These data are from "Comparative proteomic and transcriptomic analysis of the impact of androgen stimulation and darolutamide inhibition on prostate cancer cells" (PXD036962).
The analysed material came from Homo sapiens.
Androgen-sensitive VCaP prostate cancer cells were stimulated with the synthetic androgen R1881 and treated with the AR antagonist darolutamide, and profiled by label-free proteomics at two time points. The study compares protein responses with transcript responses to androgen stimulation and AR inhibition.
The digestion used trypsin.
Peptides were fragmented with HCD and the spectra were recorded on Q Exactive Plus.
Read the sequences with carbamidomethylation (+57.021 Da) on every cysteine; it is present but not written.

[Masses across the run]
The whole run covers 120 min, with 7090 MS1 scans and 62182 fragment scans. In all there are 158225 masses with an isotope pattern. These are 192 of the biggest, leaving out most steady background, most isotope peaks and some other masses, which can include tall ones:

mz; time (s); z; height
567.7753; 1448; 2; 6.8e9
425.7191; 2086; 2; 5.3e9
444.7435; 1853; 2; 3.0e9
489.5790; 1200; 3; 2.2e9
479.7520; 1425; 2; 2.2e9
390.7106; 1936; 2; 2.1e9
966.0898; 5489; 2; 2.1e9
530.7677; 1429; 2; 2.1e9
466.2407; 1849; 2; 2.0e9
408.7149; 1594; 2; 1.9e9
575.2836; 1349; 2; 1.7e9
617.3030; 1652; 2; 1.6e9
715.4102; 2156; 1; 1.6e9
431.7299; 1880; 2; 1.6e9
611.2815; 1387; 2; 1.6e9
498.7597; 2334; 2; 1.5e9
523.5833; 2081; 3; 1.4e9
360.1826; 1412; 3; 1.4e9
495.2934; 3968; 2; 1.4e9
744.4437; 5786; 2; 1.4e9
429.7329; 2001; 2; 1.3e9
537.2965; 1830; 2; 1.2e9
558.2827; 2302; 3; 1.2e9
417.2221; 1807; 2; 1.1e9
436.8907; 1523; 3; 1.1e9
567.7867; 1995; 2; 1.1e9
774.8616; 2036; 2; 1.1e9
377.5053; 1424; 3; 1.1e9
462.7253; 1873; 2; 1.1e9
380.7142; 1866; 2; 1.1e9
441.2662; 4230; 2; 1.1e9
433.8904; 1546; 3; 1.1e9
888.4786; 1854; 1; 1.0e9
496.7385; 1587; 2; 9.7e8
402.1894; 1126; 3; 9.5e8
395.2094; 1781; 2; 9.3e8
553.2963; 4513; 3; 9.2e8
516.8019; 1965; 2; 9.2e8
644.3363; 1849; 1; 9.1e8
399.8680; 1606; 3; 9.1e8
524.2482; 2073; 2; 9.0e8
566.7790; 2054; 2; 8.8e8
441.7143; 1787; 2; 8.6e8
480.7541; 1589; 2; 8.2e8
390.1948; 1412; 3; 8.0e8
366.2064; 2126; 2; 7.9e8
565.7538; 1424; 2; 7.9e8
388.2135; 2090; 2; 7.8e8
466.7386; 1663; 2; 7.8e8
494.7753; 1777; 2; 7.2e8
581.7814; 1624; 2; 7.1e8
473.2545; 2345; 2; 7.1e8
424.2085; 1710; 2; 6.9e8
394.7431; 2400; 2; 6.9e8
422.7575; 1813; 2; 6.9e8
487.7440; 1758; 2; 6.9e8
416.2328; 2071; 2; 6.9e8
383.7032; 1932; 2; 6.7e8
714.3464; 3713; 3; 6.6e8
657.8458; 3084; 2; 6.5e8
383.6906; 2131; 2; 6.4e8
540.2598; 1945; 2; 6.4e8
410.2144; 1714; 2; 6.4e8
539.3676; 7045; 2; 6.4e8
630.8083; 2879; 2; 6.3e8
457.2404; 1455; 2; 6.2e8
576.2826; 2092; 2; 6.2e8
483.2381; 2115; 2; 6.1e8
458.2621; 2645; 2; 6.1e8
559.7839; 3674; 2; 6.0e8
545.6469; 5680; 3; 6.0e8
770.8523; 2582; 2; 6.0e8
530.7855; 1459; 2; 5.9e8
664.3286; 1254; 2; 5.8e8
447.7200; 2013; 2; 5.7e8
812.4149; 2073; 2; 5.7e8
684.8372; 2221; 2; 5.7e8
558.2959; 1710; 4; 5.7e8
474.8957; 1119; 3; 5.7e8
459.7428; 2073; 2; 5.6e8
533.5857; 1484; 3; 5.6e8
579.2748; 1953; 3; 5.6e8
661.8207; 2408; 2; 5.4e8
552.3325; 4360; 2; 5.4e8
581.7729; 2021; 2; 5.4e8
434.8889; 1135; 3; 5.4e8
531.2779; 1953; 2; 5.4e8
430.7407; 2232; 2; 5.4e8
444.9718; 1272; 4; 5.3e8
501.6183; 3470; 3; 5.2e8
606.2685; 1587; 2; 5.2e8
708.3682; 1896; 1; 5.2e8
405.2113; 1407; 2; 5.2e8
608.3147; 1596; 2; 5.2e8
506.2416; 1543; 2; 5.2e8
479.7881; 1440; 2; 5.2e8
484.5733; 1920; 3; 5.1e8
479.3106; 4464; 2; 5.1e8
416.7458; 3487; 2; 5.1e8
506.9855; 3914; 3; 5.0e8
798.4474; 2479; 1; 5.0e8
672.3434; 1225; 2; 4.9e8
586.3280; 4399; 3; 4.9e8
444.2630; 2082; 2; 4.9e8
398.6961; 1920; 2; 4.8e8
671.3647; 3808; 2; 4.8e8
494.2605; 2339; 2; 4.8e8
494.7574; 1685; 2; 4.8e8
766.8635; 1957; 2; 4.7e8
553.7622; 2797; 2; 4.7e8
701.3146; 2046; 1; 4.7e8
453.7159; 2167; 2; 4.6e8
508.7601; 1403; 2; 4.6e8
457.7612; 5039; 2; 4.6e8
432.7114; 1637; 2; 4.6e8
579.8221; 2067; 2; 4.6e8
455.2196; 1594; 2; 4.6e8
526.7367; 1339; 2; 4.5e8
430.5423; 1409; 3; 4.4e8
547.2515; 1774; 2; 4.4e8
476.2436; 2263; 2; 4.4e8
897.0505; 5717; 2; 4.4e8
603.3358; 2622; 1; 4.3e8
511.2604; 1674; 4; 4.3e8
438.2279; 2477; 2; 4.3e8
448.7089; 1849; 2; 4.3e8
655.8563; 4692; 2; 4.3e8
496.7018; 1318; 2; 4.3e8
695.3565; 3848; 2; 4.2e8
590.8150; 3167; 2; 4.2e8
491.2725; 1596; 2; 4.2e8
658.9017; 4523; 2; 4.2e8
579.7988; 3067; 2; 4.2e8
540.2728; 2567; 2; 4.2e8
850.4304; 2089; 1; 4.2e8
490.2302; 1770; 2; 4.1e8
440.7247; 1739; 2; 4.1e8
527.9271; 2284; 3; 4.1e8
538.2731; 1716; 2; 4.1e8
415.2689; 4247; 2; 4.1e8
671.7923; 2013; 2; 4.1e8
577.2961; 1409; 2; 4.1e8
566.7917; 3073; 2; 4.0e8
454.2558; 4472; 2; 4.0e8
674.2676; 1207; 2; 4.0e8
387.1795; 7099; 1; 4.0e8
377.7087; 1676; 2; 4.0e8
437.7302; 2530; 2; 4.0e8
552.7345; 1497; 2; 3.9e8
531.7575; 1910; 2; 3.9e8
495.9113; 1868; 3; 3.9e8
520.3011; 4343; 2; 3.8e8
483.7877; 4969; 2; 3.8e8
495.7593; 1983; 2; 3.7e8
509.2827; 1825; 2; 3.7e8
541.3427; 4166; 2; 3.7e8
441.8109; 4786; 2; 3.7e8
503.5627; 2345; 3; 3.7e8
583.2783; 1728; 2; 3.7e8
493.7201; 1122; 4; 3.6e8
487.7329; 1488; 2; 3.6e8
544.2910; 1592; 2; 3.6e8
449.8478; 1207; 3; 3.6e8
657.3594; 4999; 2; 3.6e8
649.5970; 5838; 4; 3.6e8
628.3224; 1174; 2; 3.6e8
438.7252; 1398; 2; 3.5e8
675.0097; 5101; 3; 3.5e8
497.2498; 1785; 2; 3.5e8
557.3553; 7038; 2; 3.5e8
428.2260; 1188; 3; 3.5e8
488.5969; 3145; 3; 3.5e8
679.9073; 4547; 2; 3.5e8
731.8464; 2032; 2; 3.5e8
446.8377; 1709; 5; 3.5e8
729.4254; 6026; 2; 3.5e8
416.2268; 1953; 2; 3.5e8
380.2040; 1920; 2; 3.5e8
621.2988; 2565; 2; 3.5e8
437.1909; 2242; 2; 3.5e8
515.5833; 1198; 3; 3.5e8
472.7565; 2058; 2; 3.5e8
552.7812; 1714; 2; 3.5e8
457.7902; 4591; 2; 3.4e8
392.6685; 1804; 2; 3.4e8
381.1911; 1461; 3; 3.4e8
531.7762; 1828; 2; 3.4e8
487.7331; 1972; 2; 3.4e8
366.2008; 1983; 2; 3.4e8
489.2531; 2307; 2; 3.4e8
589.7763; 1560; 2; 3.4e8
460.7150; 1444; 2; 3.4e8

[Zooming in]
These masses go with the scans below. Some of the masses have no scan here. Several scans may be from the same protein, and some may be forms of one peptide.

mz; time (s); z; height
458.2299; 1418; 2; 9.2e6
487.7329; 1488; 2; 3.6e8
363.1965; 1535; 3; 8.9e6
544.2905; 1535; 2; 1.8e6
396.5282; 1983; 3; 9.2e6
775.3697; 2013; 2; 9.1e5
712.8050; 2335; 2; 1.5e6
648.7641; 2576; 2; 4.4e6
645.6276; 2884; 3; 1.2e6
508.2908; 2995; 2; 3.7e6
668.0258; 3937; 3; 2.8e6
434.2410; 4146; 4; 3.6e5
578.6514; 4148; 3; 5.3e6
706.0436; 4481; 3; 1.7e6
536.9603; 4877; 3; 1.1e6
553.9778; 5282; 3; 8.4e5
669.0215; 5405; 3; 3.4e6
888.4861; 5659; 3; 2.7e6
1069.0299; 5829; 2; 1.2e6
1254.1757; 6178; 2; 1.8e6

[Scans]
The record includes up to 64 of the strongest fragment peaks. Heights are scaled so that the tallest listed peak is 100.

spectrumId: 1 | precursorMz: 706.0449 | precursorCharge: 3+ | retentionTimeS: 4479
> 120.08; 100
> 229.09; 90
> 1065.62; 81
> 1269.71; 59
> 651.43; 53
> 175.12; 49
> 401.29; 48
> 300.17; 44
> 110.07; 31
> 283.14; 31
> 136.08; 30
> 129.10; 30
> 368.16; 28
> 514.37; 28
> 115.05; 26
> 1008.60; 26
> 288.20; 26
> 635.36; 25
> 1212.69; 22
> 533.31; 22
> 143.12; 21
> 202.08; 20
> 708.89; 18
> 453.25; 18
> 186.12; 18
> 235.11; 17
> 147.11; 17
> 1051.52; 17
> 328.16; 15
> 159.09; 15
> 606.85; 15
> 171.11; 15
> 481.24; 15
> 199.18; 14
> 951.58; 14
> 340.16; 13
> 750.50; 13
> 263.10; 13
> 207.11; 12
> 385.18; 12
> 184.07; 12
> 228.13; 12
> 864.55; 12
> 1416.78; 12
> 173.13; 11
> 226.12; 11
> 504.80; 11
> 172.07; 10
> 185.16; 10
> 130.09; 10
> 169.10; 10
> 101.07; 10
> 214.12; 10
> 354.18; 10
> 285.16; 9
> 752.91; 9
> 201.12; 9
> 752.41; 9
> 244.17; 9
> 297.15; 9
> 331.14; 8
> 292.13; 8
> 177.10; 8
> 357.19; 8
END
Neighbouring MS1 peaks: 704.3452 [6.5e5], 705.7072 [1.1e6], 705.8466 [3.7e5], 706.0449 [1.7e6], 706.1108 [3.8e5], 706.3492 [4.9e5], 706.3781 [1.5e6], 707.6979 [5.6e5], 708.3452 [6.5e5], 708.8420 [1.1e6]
Interpreted peaks:
- Imm-H, 110.07
- b2, 115.05
- Imm-F, 120.08
- int. GI-CO, 143.12
- int. GI, 171.11
- int. GN, 172.07
- y1, 175.12
- int. NS-H2O, 184.07
- int. NV-CO, 186.12
- int. NS, 202.08
- int. SF-CO, 207.11
- int. NV, 214.12
- int. IN, 228.13
- b3, 229.09
- int. SF, 235.11
- int. GIN, 285.16
- y2, 288.20
- int. SFG, 292.13
- a4, 300.17
- b4, 328.16
- a5, 357.19
- b5-NH3, 368.16
- b5, 385.18
- y3, 401.29
- b6-NH3, 481.24
- y9^2, 504.80
- y4, 514.37
- y10^2, 533.31
- y11^2, 606.85
- y12^2, 635.36
- y5, 651.43
- y13^2, 708.89
- y6, 750.50
- y14^2, 752.41
- y14^2 13C, 752.91
- y7, 864.55
- y8, 951.58
- y9, 1008.60
- y10, 1065.62
- y11, 1212.69
- y12, 1269.71
- y13, 1416.78
Suggested sequence: GGNVGINSFGFGGSNVHIILR as its M+1 isotope
How sure: 0.90
Protein: Fatty acid synthase (FASN, P49327)

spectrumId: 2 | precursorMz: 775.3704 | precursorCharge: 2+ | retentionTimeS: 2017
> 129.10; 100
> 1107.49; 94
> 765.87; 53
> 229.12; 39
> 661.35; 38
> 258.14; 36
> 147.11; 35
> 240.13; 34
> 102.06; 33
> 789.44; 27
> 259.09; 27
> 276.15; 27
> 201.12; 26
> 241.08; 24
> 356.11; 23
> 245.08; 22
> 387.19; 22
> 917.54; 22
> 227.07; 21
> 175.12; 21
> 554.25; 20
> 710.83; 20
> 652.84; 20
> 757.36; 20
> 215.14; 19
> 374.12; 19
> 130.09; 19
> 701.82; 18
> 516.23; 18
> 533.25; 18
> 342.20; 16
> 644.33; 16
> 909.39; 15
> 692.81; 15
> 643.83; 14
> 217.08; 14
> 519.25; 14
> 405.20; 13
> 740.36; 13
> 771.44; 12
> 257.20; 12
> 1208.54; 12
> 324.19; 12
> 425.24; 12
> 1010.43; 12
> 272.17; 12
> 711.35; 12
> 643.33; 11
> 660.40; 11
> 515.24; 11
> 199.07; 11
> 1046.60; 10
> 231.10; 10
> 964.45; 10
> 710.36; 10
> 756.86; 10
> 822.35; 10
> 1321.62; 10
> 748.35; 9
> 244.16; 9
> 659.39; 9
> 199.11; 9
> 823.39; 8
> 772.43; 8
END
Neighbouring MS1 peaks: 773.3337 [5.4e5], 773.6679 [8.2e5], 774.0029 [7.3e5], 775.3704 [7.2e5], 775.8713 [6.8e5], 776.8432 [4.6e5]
Interpreted peaks:
- a1, 102.06
- y1, 175.12
- a2, 201.12
- b2, 229.12
- b3-H2O, 324.19
- b3, 342.20
- int. TPTS, 387.19
- b4-H2O, 425.24
- y4, 519.25
- y10^2, 554.25
- y7, 822.35
- y8, 909.39
- y10, 1107.49
- y11, 1208.54
- y12, 1321.62
Suggested sequence: EVLTPTSTSDNETR
How sure: 0.99
Protein: Ubiquitin carboxyl-terminal hydrolase 34 (USP34, Q70CQ2)

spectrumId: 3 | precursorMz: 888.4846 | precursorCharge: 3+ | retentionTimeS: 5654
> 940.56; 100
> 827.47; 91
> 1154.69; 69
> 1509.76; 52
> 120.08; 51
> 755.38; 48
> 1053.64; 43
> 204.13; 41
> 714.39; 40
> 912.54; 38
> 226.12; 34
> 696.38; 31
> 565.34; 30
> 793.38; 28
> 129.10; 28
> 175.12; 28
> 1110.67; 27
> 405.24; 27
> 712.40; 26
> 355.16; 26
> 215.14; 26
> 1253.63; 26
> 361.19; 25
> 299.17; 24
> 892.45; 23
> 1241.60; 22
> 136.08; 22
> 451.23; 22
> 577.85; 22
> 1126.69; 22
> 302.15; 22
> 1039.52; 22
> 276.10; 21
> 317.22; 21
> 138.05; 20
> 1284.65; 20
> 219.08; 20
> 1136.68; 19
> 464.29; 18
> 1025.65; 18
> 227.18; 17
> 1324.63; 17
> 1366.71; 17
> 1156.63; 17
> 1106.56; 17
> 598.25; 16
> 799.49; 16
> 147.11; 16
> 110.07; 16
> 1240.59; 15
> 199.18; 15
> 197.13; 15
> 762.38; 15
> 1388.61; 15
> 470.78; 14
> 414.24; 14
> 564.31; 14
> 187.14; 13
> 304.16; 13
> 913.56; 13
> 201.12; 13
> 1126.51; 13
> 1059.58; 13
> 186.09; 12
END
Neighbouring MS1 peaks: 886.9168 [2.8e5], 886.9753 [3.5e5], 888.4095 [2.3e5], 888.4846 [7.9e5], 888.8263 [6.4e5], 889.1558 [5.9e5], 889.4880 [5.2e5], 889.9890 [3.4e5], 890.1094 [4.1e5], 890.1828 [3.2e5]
Interpreted peaks:
- b2-NH3^2, 120.08
- y1-H2O, 129.10
- y1, 147.11
- int. LT-CO, 187.14
- int. LT-H2O, 197.13
- int. LL-CO, 199.18
- int. VT, 201.12
- y2, 204.13
- int. LT, 215.14
- int. PQ, 226.12
- int. LL, 227.18
- y3, 317.22
- int. PQE, 355.16
- b8-H2O^2, 405.24
- b8^2, 414.24
- y4, 464.29
- b9^2, 470.78
- y5, 565.34
- b11^2, 577.85
- int. PQENE, 598.25
- b7-H2O, 696.38
- y6, 712.40
- b7, 714.39
- y13^2, 755.38
- b8, 827.47
- b9, 940.56
- a10, 1025.65
- b10, 1053.64
- a11, 1126.69
- b11-H2O, 1136.68
- b11, 1154.69
- y11, 1284.65
- y13, 1509.76
Suggested sequence: RVTNVGSLLLTPQENESLFTFLGK
How sure: 0.99
Protein: Actin nucleation-promoting factor WASL (WASL, O00401)

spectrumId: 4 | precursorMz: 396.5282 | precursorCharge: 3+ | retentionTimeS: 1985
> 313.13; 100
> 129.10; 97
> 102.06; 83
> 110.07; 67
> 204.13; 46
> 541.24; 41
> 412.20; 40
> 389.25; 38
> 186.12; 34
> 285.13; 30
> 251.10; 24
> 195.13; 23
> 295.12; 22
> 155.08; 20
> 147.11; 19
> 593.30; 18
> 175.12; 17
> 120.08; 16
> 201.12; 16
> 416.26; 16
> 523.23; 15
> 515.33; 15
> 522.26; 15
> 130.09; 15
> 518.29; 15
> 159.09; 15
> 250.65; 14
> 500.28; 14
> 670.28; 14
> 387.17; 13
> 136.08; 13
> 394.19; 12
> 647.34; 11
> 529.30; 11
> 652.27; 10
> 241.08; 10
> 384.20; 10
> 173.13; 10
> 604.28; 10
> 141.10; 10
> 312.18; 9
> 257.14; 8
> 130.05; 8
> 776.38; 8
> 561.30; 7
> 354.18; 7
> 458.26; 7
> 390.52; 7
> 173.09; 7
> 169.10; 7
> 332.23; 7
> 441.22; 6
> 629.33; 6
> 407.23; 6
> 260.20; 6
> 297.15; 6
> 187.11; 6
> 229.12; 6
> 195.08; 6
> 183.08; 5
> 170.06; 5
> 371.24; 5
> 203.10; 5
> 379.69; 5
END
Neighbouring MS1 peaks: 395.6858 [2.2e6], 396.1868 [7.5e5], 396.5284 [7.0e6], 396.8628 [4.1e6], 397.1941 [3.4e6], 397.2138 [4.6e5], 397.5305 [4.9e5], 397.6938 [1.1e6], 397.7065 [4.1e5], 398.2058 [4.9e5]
Interpreted peaks:
- Imm-E, 102.06
- Imm-H, 110.07
- Imm-F, 120.08
- y1-H2O, 129.10
- y1-NH3, 130.09
- y1, 147.11
- y2-H2O, 186.12
- y2-NH3, 187.11
- y4^2, 195.13
- int. VE-CO, 201.12
- y2, 204.13
- int. VE, 229.12
- y5-H2O^2, 250.65
- a2, 285.13
- b2-H2O, 295.12
- b2, 313.13
- y3, 332.23
- y4-H2O, 371.24
- y7-H2O^2, 379.69
- a3, 384.20
- y4, 389.25
- precursor-H2O^3, 390.52
- b3-H2O, 394.19
- b3, 412.20
- y5-H2O, 500.28
- y5, 518.29
- b4-H2O, 523.23
- b4, 541.24
- y6-H2O, 629.33
- y6, 647.34
- b5-H2O, 652.27
- b5, 670.28
- y7, 776.38
Suggested sequence: (+27.99)-FHVEEEGKGK
How sure: 0.90
Protein: Phosphoglycerate kinase 1 (PGK1, P00558)

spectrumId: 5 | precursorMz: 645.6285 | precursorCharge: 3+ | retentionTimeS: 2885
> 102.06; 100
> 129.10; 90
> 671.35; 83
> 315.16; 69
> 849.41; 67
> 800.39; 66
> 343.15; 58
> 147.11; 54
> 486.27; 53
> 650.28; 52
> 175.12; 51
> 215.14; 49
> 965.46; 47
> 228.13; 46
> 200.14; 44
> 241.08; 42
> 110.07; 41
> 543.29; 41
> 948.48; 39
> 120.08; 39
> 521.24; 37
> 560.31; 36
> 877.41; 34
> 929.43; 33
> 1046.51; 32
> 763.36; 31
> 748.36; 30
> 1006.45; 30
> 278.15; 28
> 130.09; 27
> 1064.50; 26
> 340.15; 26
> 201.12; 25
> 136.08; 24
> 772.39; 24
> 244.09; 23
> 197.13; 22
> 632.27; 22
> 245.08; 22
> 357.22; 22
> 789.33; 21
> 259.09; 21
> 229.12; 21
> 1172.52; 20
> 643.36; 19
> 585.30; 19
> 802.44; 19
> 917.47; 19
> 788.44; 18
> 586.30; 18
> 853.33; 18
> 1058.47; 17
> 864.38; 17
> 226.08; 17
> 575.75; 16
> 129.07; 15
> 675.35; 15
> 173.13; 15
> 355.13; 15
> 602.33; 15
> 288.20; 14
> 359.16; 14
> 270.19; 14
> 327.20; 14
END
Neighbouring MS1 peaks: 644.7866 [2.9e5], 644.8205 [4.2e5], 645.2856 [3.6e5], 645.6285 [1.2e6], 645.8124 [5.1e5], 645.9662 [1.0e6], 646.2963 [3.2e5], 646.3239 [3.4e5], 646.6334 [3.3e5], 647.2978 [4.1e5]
Interpreted peaks:
- Imm-E, 102.06
- y1-H2O, 129.10
- y1-NH3, 130.09
- y1, 147.11
- b2, 270.19
- y2, 278.15
- b3, 357.22
- b4, 486.27
- y4, 521.24
- b5, 543.29
- y5-H2O, 632.27
- y5, 650.28
- b6, 671.35
- y6, 763.36
- a7, 772.39
- b7, 800.39
- y7, 877.41
- b8, 929.43
- y8, 1006.45
- b9, 1058.47
- b10, 1172.52
Suggested sequence: RLSEGQEEENLENEMK
How sure: 0.99
Protein: Rab GTPase-binding effector protein 1 (RABEP1, Q15276)

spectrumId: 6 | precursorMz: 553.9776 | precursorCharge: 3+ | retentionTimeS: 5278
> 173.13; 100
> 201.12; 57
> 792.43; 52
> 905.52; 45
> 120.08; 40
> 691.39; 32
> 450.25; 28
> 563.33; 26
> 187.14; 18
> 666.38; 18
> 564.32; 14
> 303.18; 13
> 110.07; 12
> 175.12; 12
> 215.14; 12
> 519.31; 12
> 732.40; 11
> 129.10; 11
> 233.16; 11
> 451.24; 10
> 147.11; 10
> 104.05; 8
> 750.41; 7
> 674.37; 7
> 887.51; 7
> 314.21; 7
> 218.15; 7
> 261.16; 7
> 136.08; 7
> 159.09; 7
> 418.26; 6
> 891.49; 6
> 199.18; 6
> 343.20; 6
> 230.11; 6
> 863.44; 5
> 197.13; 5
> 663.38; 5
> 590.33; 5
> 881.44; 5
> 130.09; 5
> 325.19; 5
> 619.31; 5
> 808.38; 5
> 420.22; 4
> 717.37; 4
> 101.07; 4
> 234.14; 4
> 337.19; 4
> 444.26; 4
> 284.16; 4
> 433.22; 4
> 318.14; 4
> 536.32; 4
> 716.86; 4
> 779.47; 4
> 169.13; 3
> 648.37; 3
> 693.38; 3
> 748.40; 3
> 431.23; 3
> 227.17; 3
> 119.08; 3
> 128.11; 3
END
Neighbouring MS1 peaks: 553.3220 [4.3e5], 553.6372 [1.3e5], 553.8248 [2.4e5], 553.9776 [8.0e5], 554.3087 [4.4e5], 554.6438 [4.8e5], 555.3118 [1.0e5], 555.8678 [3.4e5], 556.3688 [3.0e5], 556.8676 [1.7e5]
Interpreted peaks:
- Imm-M, 104.05
- Imm-H, 110.07
- Imm-F, 120.08
- y1-H2O, 129.10
- y1-NH3, 130.09
- y1, 147.11
- y2-NH3, 201.12
- y2, 218.15
- y3-NH3, 314.21
- y6-NH3^2, 325.19
- y4, 418.26
- int. IVSM, 431.23
- b4-H2O, 433.22
- b4, 451.24
- y5, 519.31
- a5, 536.32
- b5, 564.32
- y6-H2O, 648.37
- b6, 663.38
- y6, 666.38
- b7-H2O, 732.40
- b14-H2O^2, 748.40
- b7, 750.41
- y7, 779.47
- b8-H2O, 863.44
- b8, 881.44
Suggested sequence: LAEHIVSMLFTSIAK
How sure: 0.99
Protein: Ubiquitin carboxyl-terminal hydrolase 34 (USP34, Q70CQ2)

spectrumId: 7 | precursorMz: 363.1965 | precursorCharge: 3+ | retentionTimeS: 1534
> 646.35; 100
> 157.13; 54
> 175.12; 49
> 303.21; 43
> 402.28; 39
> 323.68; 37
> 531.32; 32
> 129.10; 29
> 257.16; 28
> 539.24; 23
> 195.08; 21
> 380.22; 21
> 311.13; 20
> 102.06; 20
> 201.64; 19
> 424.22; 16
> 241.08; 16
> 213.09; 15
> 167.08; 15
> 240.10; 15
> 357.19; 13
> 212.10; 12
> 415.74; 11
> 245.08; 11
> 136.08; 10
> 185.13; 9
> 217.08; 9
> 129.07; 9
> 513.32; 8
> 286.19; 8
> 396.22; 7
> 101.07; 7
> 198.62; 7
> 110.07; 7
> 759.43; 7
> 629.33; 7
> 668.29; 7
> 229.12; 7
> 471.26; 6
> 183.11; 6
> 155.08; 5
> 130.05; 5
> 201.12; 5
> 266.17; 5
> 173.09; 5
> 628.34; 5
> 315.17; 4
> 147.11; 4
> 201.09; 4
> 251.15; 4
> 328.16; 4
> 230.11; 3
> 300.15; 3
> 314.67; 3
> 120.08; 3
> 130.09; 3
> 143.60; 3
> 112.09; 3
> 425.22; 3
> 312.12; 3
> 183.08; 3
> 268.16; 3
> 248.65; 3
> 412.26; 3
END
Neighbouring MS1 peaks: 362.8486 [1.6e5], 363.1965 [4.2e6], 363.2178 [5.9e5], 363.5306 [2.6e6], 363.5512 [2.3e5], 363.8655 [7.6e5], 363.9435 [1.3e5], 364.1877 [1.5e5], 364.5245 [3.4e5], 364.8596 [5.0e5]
Interpreted peaks:
- a1, 101.07
- Imm-E, 102.06
- Imm-R-NH3, 112.09
- y2-NH3^2, 143.60
- int. AI-CO, 157.13
- int. EA-CO, 173.09
- y1, 175.12
- int. EA-H2O, 183.08
- int. AI, 185.13
- int. EA, 201.09
- int. ID-CO, 201.12
- y3^2, 201.64
- int. DE-CO, 217.08
- int. ID, 229.12
- a2, 230.11
- b2-H2O, 240.10
- b2-NH3, 241.08
- int. DE, 245.08
- y4-H2O^2, 257.16
- y4^2, 266.17
- y2-NH3, 286.19
- int. AID, 300.15
- y2, 303.21
- b3-H2O, 311.13
- b3-NH3, 312.12
- y5-H2O^2, 314.67
- y5-NH3^2, 315.17
- y5^2, 323.68
- precursor-H2O^3, 357.19
- y6^2, 380.22
- y3, 402.28
- y7^2, 415.74
- b4-H2O, 424.22
- y8-H2O^2, 471.26
- y4-H2O, 513.32
- y4, 531.32
- b5-H2O, 539.24
- y5-H2O, 628.34
- y5-NH3, 629.33
- y5, 646.35
- b6-H2O, 668.29
- y6, 759.43
Suggested sequence: QEAIDEVKR
How sure: 0.99
Protein: Rab GTPase-binding effector protein 1 (RABEP1, Q15276)

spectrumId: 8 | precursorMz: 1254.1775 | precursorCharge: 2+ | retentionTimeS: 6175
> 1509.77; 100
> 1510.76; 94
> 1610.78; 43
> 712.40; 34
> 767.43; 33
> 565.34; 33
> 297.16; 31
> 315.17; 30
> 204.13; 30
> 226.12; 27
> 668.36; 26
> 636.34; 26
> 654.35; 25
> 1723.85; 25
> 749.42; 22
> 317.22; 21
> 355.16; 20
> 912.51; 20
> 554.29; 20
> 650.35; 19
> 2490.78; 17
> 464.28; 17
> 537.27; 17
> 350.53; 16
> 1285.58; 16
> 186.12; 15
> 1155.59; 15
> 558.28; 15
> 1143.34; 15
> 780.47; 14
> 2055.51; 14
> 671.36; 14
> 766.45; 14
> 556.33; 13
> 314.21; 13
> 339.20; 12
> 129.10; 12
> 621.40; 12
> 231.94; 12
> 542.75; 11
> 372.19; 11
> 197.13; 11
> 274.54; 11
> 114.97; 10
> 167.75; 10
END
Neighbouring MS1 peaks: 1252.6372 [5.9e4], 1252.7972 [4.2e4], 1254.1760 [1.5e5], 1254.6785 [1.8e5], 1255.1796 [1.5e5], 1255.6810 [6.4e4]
Against scan 3, this peptide measures about 156.09 Da lighter. Shared peaks include scan 3's y2, y3, y4, y5, y6 and y13.
Interpreted peaks:
- y1-H2O, 129.10
- y2-H2O, 186.12
- y2, 204.13
- b3-H2O, 297.16
- int. SLL, 314.21
- b3, 315.17
- y3, 317.22
- int. PQE, 355.16
- y4, 464.28
- b6, 558.28
- y5, 565.34
- b7-NH3, 654.35
- b7, 671.36
- y6, 712.40
- b8-H2O, 766.45
- b8-NH3, 767.43
- y8, 912.51
- y10, 1155.59
- y13, 1509.77
- y14, 1610.78
- y15, 1723.85
Suggested sequence: VTNVGSLLLTPQENESLFTFLGK
How sure: 0.99
Protein: Actin nucleation-promoting factor WASL (WASL, O00401)

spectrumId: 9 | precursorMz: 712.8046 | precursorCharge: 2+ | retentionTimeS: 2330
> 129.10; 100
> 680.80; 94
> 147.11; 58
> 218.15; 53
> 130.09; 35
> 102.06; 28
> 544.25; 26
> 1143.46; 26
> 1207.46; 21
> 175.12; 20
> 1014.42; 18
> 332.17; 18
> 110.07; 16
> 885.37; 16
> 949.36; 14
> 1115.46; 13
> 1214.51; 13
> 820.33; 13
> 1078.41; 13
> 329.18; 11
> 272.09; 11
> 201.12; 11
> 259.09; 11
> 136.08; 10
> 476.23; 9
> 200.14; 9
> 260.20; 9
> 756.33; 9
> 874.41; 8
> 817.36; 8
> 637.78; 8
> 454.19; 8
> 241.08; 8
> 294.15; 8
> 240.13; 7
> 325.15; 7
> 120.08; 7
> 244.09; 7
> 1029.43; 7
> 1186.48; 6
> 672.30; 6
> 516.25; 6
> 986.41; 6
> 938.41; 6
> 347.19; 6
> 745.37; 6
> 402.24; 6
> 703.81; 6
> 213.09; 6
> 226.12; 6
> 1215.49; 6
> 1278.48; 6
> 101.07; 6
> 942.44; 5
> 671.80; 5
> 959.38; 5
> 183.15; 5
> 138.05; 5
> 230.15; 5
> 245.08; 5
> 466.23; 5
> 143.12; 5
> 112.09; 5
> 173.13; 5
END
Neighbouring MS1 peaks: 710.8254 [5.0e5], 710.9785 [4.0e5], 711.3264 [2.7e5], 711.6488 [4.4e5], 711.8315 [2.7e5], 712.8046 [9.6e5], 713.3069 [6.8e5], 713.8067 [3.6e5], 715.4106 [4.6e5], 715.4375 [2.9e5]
Interpreted peaks:
- Imm-E, 102.06
- Imm-R-NH3, 112.09
- Imm-F, 120.08
- y1-H2O, 129.10
- y1-NH3, 130.09
- y1, 147.11
- y2-H2O, 200.14
- y2-NH3, 201.12
- y2, 218.15
- y3-H2O, 329.18
- b2, 332.17
- y3, 347.19
- y4, 476.23
- a4, 516.25
- b4, 544.25
- precursor-CH4SO^2, 680.80
- precursor-H2O^2, 703.81
- b6-CH4SO, 756.33
- y7-CH4SO, 817.36
- b6, 820.33
- b7-CH4SO, 885.37
- b7, 949.36
- b8-CH4SO, 1014.42
- y9-CH4SO, 1029.43
- b8, 1078.41
- b9-CH4SO, 1143.46
- b9, 1207.46
- b10, 1278.48
Suggested sequence: (+27.99)-FRPDM(+15.99)EEEEAK
How sure: 0.80
Other candidates: anything else, 0.20
Protein: Proteasome subunit beta type-7 (PSMB7, Q99436), if the peptide is right

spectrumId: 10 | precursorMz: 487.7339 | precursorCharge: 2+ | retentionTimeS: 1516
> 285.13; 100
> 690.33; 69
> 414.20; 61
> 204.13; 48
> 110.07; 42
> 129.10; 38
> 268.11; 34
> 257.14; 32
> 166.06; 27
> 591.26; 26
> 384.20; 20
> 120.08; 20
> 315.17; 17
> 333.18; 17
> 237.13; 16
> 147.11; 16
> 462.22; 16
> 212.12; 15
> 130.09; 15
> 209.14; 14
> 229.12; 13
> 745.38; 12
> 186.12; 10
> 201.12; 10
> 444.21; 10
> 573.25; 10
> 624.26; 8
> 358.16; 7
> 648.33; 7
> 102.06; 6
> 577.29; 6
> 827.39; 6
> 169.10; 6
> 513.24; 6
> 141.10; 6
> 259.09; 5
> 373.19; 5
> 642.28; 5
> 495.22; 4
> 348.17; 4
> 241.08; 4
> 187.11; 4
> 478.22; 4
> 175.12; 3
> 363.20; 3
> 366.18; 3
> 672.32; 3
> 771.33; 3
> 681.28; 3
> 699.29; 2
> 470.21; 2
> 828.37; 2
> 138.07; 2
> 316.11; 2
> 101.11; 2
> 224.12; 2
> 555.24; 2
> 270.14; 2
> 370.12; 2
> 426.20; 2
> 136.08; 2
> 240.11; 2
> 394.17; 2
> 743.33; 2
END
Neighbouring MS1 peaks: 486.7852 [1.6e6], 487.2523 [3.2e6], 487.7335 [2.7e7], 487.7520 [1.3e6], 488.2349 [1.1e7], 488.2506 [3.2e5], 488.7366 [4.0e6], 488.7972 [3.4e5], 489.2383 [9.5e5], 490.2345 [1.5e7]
Interpreted peaks:
- Imm-K, 101.11
- Imm-E, 102.06
- Imm-H, 110.07
- Imm-F, 120.08
- y1-H2O, 129.10
- y1-NH3, 130.09
- y1, 147.11
- y2-H2O, 186.12
- y2-NH3, 187.11
- int. VE-CO, 201.12
- y2, 204.13
- int. HV-CO, 209.14
- int. VE, 229.12
- int. HV, 237.13
- int. EE-H2O, 241.08
- a2, 257.14
- int. EE, 259.09
- b2, 285.13
- y3-H2O, 315.17
- int. EEG, 316.11
- y3, 333.18
- int. VEE, 358.16
- b3, 384.20
- y7^2, 414.20
- y4-H2O, 444.21
- y4, 462.22
- int. HVEE, 495.22
- b4, 513.24
- y5-H2O, 573.25
- y5, 591.26
- b5, 642.28
- y6-H2O, 672.32
- y6, 690.33
- a6, 743.33
- b6, 771.33
- y7, 827.39
Suggested sequence: FHVEEEGK
How sure: 0.99
Protein: Phosphoglycerate kinase 1 (PGK1, P00558) (or a close relative)

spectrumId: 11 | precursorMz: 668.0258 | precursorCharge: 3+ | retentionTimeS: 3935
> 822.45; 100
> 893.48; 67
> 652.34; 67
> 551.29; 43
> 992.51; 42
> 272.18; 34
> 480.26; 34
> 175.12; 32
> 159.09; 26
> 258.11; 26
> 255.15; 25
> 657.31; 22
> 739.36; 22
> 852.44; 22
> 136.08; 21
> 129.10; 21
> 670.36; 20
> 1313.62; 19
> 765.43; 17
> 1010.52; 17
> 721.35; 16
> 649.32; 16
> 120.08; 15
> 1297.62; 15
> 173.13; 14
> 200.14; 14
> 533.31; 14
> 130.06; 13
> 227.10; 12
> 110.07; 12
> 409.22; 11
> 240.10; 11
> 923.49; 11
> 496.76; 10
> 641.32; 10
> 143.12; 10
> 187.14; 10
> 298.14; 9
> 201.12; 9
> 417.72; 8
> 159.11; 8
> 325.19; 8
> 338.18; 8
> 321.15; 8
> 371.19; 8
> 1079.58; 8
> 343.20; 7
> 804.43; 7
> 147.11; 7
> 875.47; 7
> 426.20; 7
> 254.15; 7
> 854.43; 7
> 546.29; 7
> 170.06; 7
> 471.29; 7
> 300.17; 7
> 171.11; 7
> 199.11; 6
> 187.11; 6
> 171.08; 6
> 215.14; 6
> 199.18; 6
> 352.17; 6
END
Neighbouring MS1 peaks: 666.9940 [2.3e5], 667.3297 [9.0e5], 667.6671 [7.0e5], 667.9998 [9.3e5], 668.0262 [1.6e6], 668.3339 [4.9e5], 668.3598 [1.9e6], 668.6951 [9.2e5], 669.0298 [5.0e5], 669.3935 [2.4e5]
Interpreted peaks:
- Imm-Y, 136.08
- int. VA-CO, 143.12
- int. SV-CO, 159.11
- int. VA, 171.11
- int. SI-CO, 173.13
- y1, 175.12
- int. SV, 187.11
- int. LT-CO, 187.14
- b2, 200.14
- int. SI, 201.12
- int. LT, 215.14
- y2-NH3, 321.15
- y2, 338.18
- int. AGLT, 343.20
- y3, 409.22
- b8-H2O^2, 417.72
- y4, 480.26
- b10-H2O^2, 496.76
- b11-H2O^2, 546.29
- b7-H2O, 721.35
- b7, 739.36
- y7, 765.43
- y8-H2O, 804.43
- y8, 822.45
- b8, 852.44
- y9-H2O, 875.47
- y9, 893.48
- b9, 923.49
- b10-H2O, 992.51
- b10, 1010.52
- y11, 1079.58
Suggested sequence: KAYSTTSIASVAGLTAAAYR
How sure: 0.99
Protein: NADH dehydrogenase [ubiquinone] 1 alpha subcomplex subunit 11 (NDUFA11, Q86Y39)

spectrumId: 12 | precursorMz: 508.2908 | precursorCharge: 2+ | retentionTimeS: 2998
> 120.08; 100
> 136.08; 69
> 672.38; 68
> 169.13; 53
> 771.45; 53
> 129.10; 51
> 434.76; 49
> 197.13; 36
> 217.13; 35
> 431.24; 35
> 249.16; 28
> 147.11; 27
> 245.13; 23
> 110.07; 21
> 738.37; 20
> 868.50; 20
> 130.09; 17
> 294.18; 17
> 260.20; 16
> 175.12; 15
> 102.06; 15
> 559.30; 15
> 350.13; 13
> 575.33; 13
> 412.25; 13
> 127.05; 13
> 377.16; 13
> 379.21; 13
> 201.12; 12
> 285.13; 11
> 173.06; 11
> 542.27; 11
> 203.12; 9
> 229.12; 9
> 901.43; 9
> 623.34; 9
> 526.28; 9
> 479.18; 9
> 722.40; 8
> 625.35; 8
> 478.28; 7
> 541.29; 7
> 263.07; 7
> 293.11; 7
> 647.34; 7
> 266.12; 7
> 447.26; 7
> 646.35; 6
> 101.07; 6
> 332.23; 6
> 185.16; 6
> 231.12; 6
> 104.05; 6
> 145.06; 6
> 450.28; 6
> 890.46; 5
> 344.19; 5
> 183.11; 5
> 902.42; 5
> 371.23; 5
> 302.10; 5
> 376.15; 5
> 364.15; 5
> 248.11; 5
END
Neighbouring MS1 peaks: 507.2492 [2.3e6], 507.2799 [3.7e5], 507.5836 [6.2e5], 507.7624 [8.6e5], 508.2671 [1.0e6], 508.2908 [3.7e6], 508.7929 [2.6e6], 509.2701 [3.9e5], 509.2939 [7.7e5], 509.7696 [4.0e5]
Interpreted peaks:
- Imm-Q, 101.07
- Imm-H, 110.07
- Imm-F, 120.08
- y1-H2O, 129.10
- y1-NH3, 130.09
- y1, 147.11
- int. PV-CO, 169.13
- int. PV, 197.13
- a2, 217.13
- b2, 245.13
- int. QH, 266.12
- int. HF, 285.13
- y2, 294.18
- b3, 344.19
- int. IQH, 379.21
- y3, 431.24
- y7^2, 434.76
- int. IQHF, 526.28
- y4-H2O, 541.29
- y4-NH3, 542.27
- y4, 559.30
- int. PVIQH, 575.33
- y5, 672.38
- b6, 722.40
- y6, 771.45
- y7, 868.50
Suggested sequence: FPVIQHFK
How sure: 0.99
Protein: Serine/threonine-protein phosphatase 2A activator (PTPA, Q15257)

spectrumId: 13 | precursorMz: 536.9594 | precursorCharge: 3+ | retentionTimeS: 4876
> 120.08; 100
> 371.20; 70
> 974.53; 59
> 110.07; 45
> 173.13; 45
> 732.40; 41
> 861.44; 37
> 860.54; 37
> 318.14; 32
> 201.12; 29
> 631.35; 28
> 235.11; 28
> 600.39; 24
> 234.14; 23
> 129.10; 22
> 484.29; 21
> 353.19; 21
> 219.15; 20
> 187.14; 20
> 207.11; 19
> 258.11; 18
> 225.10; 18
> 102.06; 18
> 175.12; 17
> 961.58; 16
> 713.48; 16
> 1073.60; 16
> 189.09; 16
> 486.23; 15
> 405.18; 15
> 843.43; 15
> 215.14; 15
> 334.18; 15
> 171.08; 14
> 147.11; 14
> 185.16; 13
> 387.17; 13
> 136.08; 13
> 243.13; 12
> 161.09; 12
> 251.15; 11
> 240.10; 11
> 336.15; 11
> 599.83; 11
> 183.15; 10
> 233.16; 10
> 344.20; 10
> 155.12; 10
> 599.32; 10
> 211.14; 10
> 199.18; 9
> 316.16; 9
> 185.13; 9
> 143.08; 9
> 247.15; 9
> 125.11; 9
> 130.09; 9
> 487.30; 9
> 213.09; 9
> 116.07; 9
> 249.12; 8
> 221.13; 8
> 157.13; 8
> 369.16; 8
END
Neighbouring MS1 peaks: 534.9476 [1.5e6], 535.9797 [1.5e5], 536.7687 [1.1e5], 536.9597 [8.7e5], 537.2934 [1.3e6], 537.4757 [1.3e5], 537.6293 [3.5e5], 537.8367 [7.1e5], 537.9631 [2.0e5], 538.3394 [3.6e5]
Interpreted peaks:
- Imm-E, 102.06
- Imm-H, 110.07
- Imm-F, 120.08
- y1-H2O, 129.10
- y1-NH3, 130.09
- y1, 147.11
- int. ST-CO, 161.09
- int. ST-H2O, 171.08
- a2, 173.13
- int. ST, 189.09
- b2, 201.12
- int. SF-CO, 207.11
- int. LE-CO, 215.14
- int. FV-CO, 219.15
- int. TF-CO, 221.13
- int. HS, 225.10
- y2, 234.14
- int. SF, 235.11
- int. LE, 243.13
- int. FV, 247.15
- int. TF, 249.12
- int. IH, 251.15
- int. SFV-H2O, 316.16
- int. TSF-H2O, 318.14
- int. SFV, 334.18
- int. TSF, 336.15
- y3-H2O, 353.19
- y3, 371.20
- y4, 484.29
- y5, 631.35
- y6, 732.40
- y7-H2O, 843.43
- y7, 861.44
- y8, 974.53
- y9, 1073.60
Suggested sequence: LSTSFVLETFIHSK
How sure: 0.99
Protein: Ubiquitin carboxyl-terminal hydrolase 34 (USP34, Q70CQ2)

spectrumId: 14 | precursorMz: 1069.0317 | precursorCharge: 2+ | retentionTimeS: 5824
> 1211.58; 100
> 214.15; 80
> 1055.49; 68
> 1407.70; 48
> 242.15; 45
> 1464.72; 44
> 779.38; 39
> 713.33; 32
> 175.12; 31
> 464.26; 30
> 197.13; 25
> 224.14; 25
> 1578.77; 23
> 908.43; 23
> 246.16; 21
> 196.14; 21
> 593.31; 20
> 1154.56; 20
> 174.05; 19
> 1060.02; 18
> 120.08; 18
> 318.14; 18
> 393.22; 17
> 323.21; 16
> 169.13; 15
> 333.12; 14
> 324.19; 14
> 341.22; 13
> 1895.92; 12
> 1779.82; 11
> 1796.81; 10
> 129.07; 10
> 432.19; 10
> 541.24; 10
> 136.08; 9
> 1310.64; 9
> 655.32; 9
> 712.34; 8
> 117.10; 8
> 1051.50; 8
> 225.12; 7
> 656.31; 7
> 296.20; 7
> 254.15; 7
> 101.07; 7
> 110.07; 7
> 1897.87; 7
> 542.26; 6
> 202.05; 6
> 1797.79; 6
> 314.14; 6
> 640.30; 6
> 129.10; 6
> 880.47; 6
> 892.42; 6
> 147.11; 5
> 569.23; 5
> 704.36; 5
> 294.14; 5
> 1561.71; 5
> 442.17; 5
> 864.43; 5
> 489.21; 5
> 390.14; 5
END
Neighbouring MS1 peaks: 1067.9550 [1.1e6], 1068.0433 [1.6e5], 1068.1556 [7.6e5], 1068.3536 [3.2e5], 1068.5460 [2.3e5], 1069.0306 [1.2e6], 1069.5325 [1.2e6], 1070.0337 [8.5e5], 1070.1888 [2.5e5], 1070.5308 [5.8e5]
Interpreted peaks:
- a1, 101.07
- Imm-F, 120.08
- int. PV-CO, 169.13
- y1, 175.12
- int. PV, 197.13
- a2, 214.15
- b2-H2O, 224.14
- b2-NH3, 225.12
- b2, 242.15
- y2, 246.16
- int. GPV, 254.15
- int. VW(+31.99), 318.14
- b3-H2O, 323.21
- b3-NH3, 324.19
- int. W(+31.99)N, 333.12
- b3, 341.22
- y3, 393.22
- int. VW(+31.99)N, 432.19
- y4, 464.26
- int. VW(+31.99)NG, 489.21
- b4-NH3, 542.26
- y5, 593.31
- b5-H2O, 655.32
- b5-NH3, 656.31
- y12^2, 704.36
- b6-H2O, 712.34
- b6-NH3, 713.33
- y6, 779.38
- y7, 908.43
- y8, 1055.49
- precursor-H2O^2, 1060.02
- y9, 1154.56
- y10, 1211.58
- y12, 1407.70
- y13, 1464.72
- y14, 1578.77
- y15-NH3, 1779.82
- y16, 1895.92
Suggested sequence: QIVW(+31.99)NGPVGVFEWEAFAR
How sure: 0.90
Protein: Phosphoglycerate kinase 1 (PGK1, P00558)

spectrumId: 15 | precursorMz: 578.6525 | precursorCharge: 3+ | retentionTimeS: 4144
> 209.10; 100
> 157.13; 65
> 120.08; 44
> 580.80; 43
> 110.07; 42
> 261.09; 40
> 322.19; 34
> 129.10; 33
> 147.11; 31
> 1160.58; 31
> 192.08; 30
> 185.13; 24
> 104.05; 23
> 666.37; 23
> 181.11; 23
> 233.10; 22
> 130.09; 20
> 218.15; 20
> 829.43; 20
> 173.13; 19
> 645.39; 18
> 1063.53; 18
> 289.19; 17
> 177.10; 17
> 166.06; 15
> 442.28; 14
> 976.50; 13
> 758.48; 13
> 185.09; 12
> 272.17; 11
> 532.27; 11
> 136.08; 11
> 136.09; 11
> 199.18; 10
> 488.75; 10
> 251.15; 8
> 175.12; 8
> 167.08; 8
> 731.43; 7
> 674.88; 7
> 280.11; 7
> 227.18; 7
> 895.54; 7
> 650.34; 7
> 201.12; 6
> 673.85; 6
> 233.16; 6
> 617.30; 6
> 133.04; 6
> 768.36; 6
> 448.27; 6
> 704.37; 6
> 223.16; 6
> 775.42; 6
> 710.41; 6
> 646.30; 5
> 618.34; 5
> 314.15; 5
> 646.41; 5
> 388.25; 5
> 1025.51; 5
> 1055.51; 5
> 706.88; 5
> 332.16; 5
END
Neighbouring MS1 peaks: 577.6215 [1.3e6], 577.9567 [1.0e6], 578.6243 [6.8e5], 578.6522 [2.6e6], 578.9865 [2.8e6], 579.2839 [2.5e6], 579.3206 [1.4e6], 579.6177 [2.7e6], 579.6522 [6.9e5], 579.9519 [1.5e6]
Interpreted peaks:
- Imm-M, 104.05
- Imm-H, 110.07
- y1-H2O, 129.10
- y1-NH3, 130.09
- y1, 147.11
- a2, 181.11
- y2-NH3, 201.12
- b2, 209.10
- y2, 218.15
- y3, 289.19
- b3, 322.19
- y4, 388.25
- y9^2, 448.27
- b12^2, 617.30
- y13-CH4SO^2, 618.34
- y7, 645.39
- y13^2, 650.34
- b13^2, 673.85
- y14-CH4SO^2, 674.88
- b7-CH4SO, 704.37
- y14^2, 706.88
- y8, 758.48
- b7, 768.36
Suggested sequence: AHLLADM(+15.99)AHISGLVAAK
How sure: 0.99
Protein: Serine hydroxymethyltransferase, mitochondrial (SHMT2, P34897)

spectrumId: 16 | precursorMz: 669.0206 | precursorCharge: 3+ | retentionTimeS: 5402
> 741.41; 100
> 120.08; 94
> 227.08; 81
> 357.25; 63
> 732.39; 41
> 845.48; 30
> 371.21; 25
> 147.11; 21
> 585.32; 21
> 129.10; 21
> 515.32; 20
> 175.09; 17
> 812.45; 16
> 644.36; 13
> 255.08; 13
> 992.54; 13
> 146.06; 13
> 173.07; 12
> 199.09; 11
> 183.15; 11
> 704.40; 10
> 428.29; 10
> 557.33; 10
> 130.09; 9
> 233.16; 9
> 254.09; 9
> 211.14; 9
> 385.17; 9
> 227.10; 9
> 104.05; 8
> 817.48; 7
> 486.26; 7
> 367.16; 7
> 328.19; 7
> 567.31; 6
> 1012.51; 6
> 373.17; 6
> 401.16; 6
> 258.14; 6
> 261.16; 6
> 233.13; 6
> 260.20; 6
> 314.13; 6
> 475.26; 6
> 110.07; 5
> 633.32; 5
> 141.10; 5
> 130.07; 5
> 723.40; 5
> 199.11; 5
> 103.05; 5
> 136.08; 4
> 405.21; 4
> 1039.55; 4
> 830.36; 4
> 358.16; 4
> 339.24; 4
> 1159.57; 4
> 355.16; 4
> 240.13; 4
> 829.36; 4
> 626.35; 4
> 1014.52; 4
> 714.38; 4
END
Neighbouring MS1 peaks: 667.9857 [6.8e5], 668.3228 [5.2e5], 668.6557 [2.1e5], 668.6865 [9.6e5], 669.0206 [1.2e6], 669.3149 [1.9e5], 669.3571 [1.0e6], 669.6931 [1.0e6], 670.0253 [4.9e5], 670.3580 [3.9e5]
Interpreted peaks: nothing assigned
Suggested sequence: no reliable match

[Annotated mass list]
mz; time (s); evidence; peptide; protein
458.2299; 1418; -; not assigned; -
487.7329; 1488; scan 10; FHVEEEGK; PGK1 (or a close relative)
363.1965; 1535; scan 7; QEAIDEVKR; RABEP1
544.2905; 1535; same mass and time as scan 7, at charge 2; QEAIDEVKR; RABEP1
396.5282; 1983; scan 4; (+27.99)-FHVEEEGKGK; PGK1
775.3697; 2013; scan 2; EVLTPTSTSDNETR; USP34
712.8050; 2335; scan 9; (+27.99)-FRPDM(+15.99)EEEEAK (uncertain); PSMB7, if the peptide is right
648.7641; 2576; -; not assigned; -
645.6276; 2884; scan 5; RLSEGQEEENLENEMK; RABEP1
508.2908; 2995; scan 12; FPVIQHFK; PTPA
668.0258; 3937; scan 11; KAYSTTSIASVAGLTAAAYR; NDUFA11
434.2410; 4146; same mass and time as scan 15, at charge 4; AHLLADM(+15.99)AHISGLVAAK; SHMT2
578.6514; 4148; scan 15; AHLLADM(+15.99)AHISGLVAAK; SHMT2
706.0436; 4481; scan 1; GGNVGINSFGFGGSNVHIILR as its M+1 isotope; FASN
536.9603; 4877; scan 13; LSTSFVLETFIHSK; USP34
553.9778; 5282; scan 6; LAEHIVSMLFTSIAK; USP34
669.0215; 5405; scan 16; not assigned; -
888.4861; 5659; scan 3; RVTNVGSLLLTPQENESLFTFLGK; WASL
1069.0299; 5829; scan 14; QIVW(+31.99)NGPVGVFEWEAFAR; PGK1
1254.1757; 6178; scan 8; VTNVGSLLLTPQENESLFTFLGK; WASL

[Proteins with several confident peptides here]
- Scans 2, 6 and 13: 3 peptides of Ubiquitin carboxyl-terminal hydrolase 34 (USP34, Q70CQ2). These scans cover residues 2307-2320, 2580-2594 and 3378-3391 of its 3546 residues.
- Scans 3 and 8: 2 peptides of Actin nucleation-promoting factor WASL (WASL, O00401). These scans cover residues 13-36 of its 505 residues.
- Scans 4, 10 and 14: 3 peptides of Phosphoglycerate kinase 1 (PGK1, P00558). These scans cover residues 124-133 and 333-350 of its 417 residues. 1 of the peptides could also come from a close relative.
- Scans 5 and 7: 2 peptides of Rab GTPase-binding effector protein 1 (RABEP1, Q15276). These scans cover residues 100-108 and 160-175 of its 862 residues.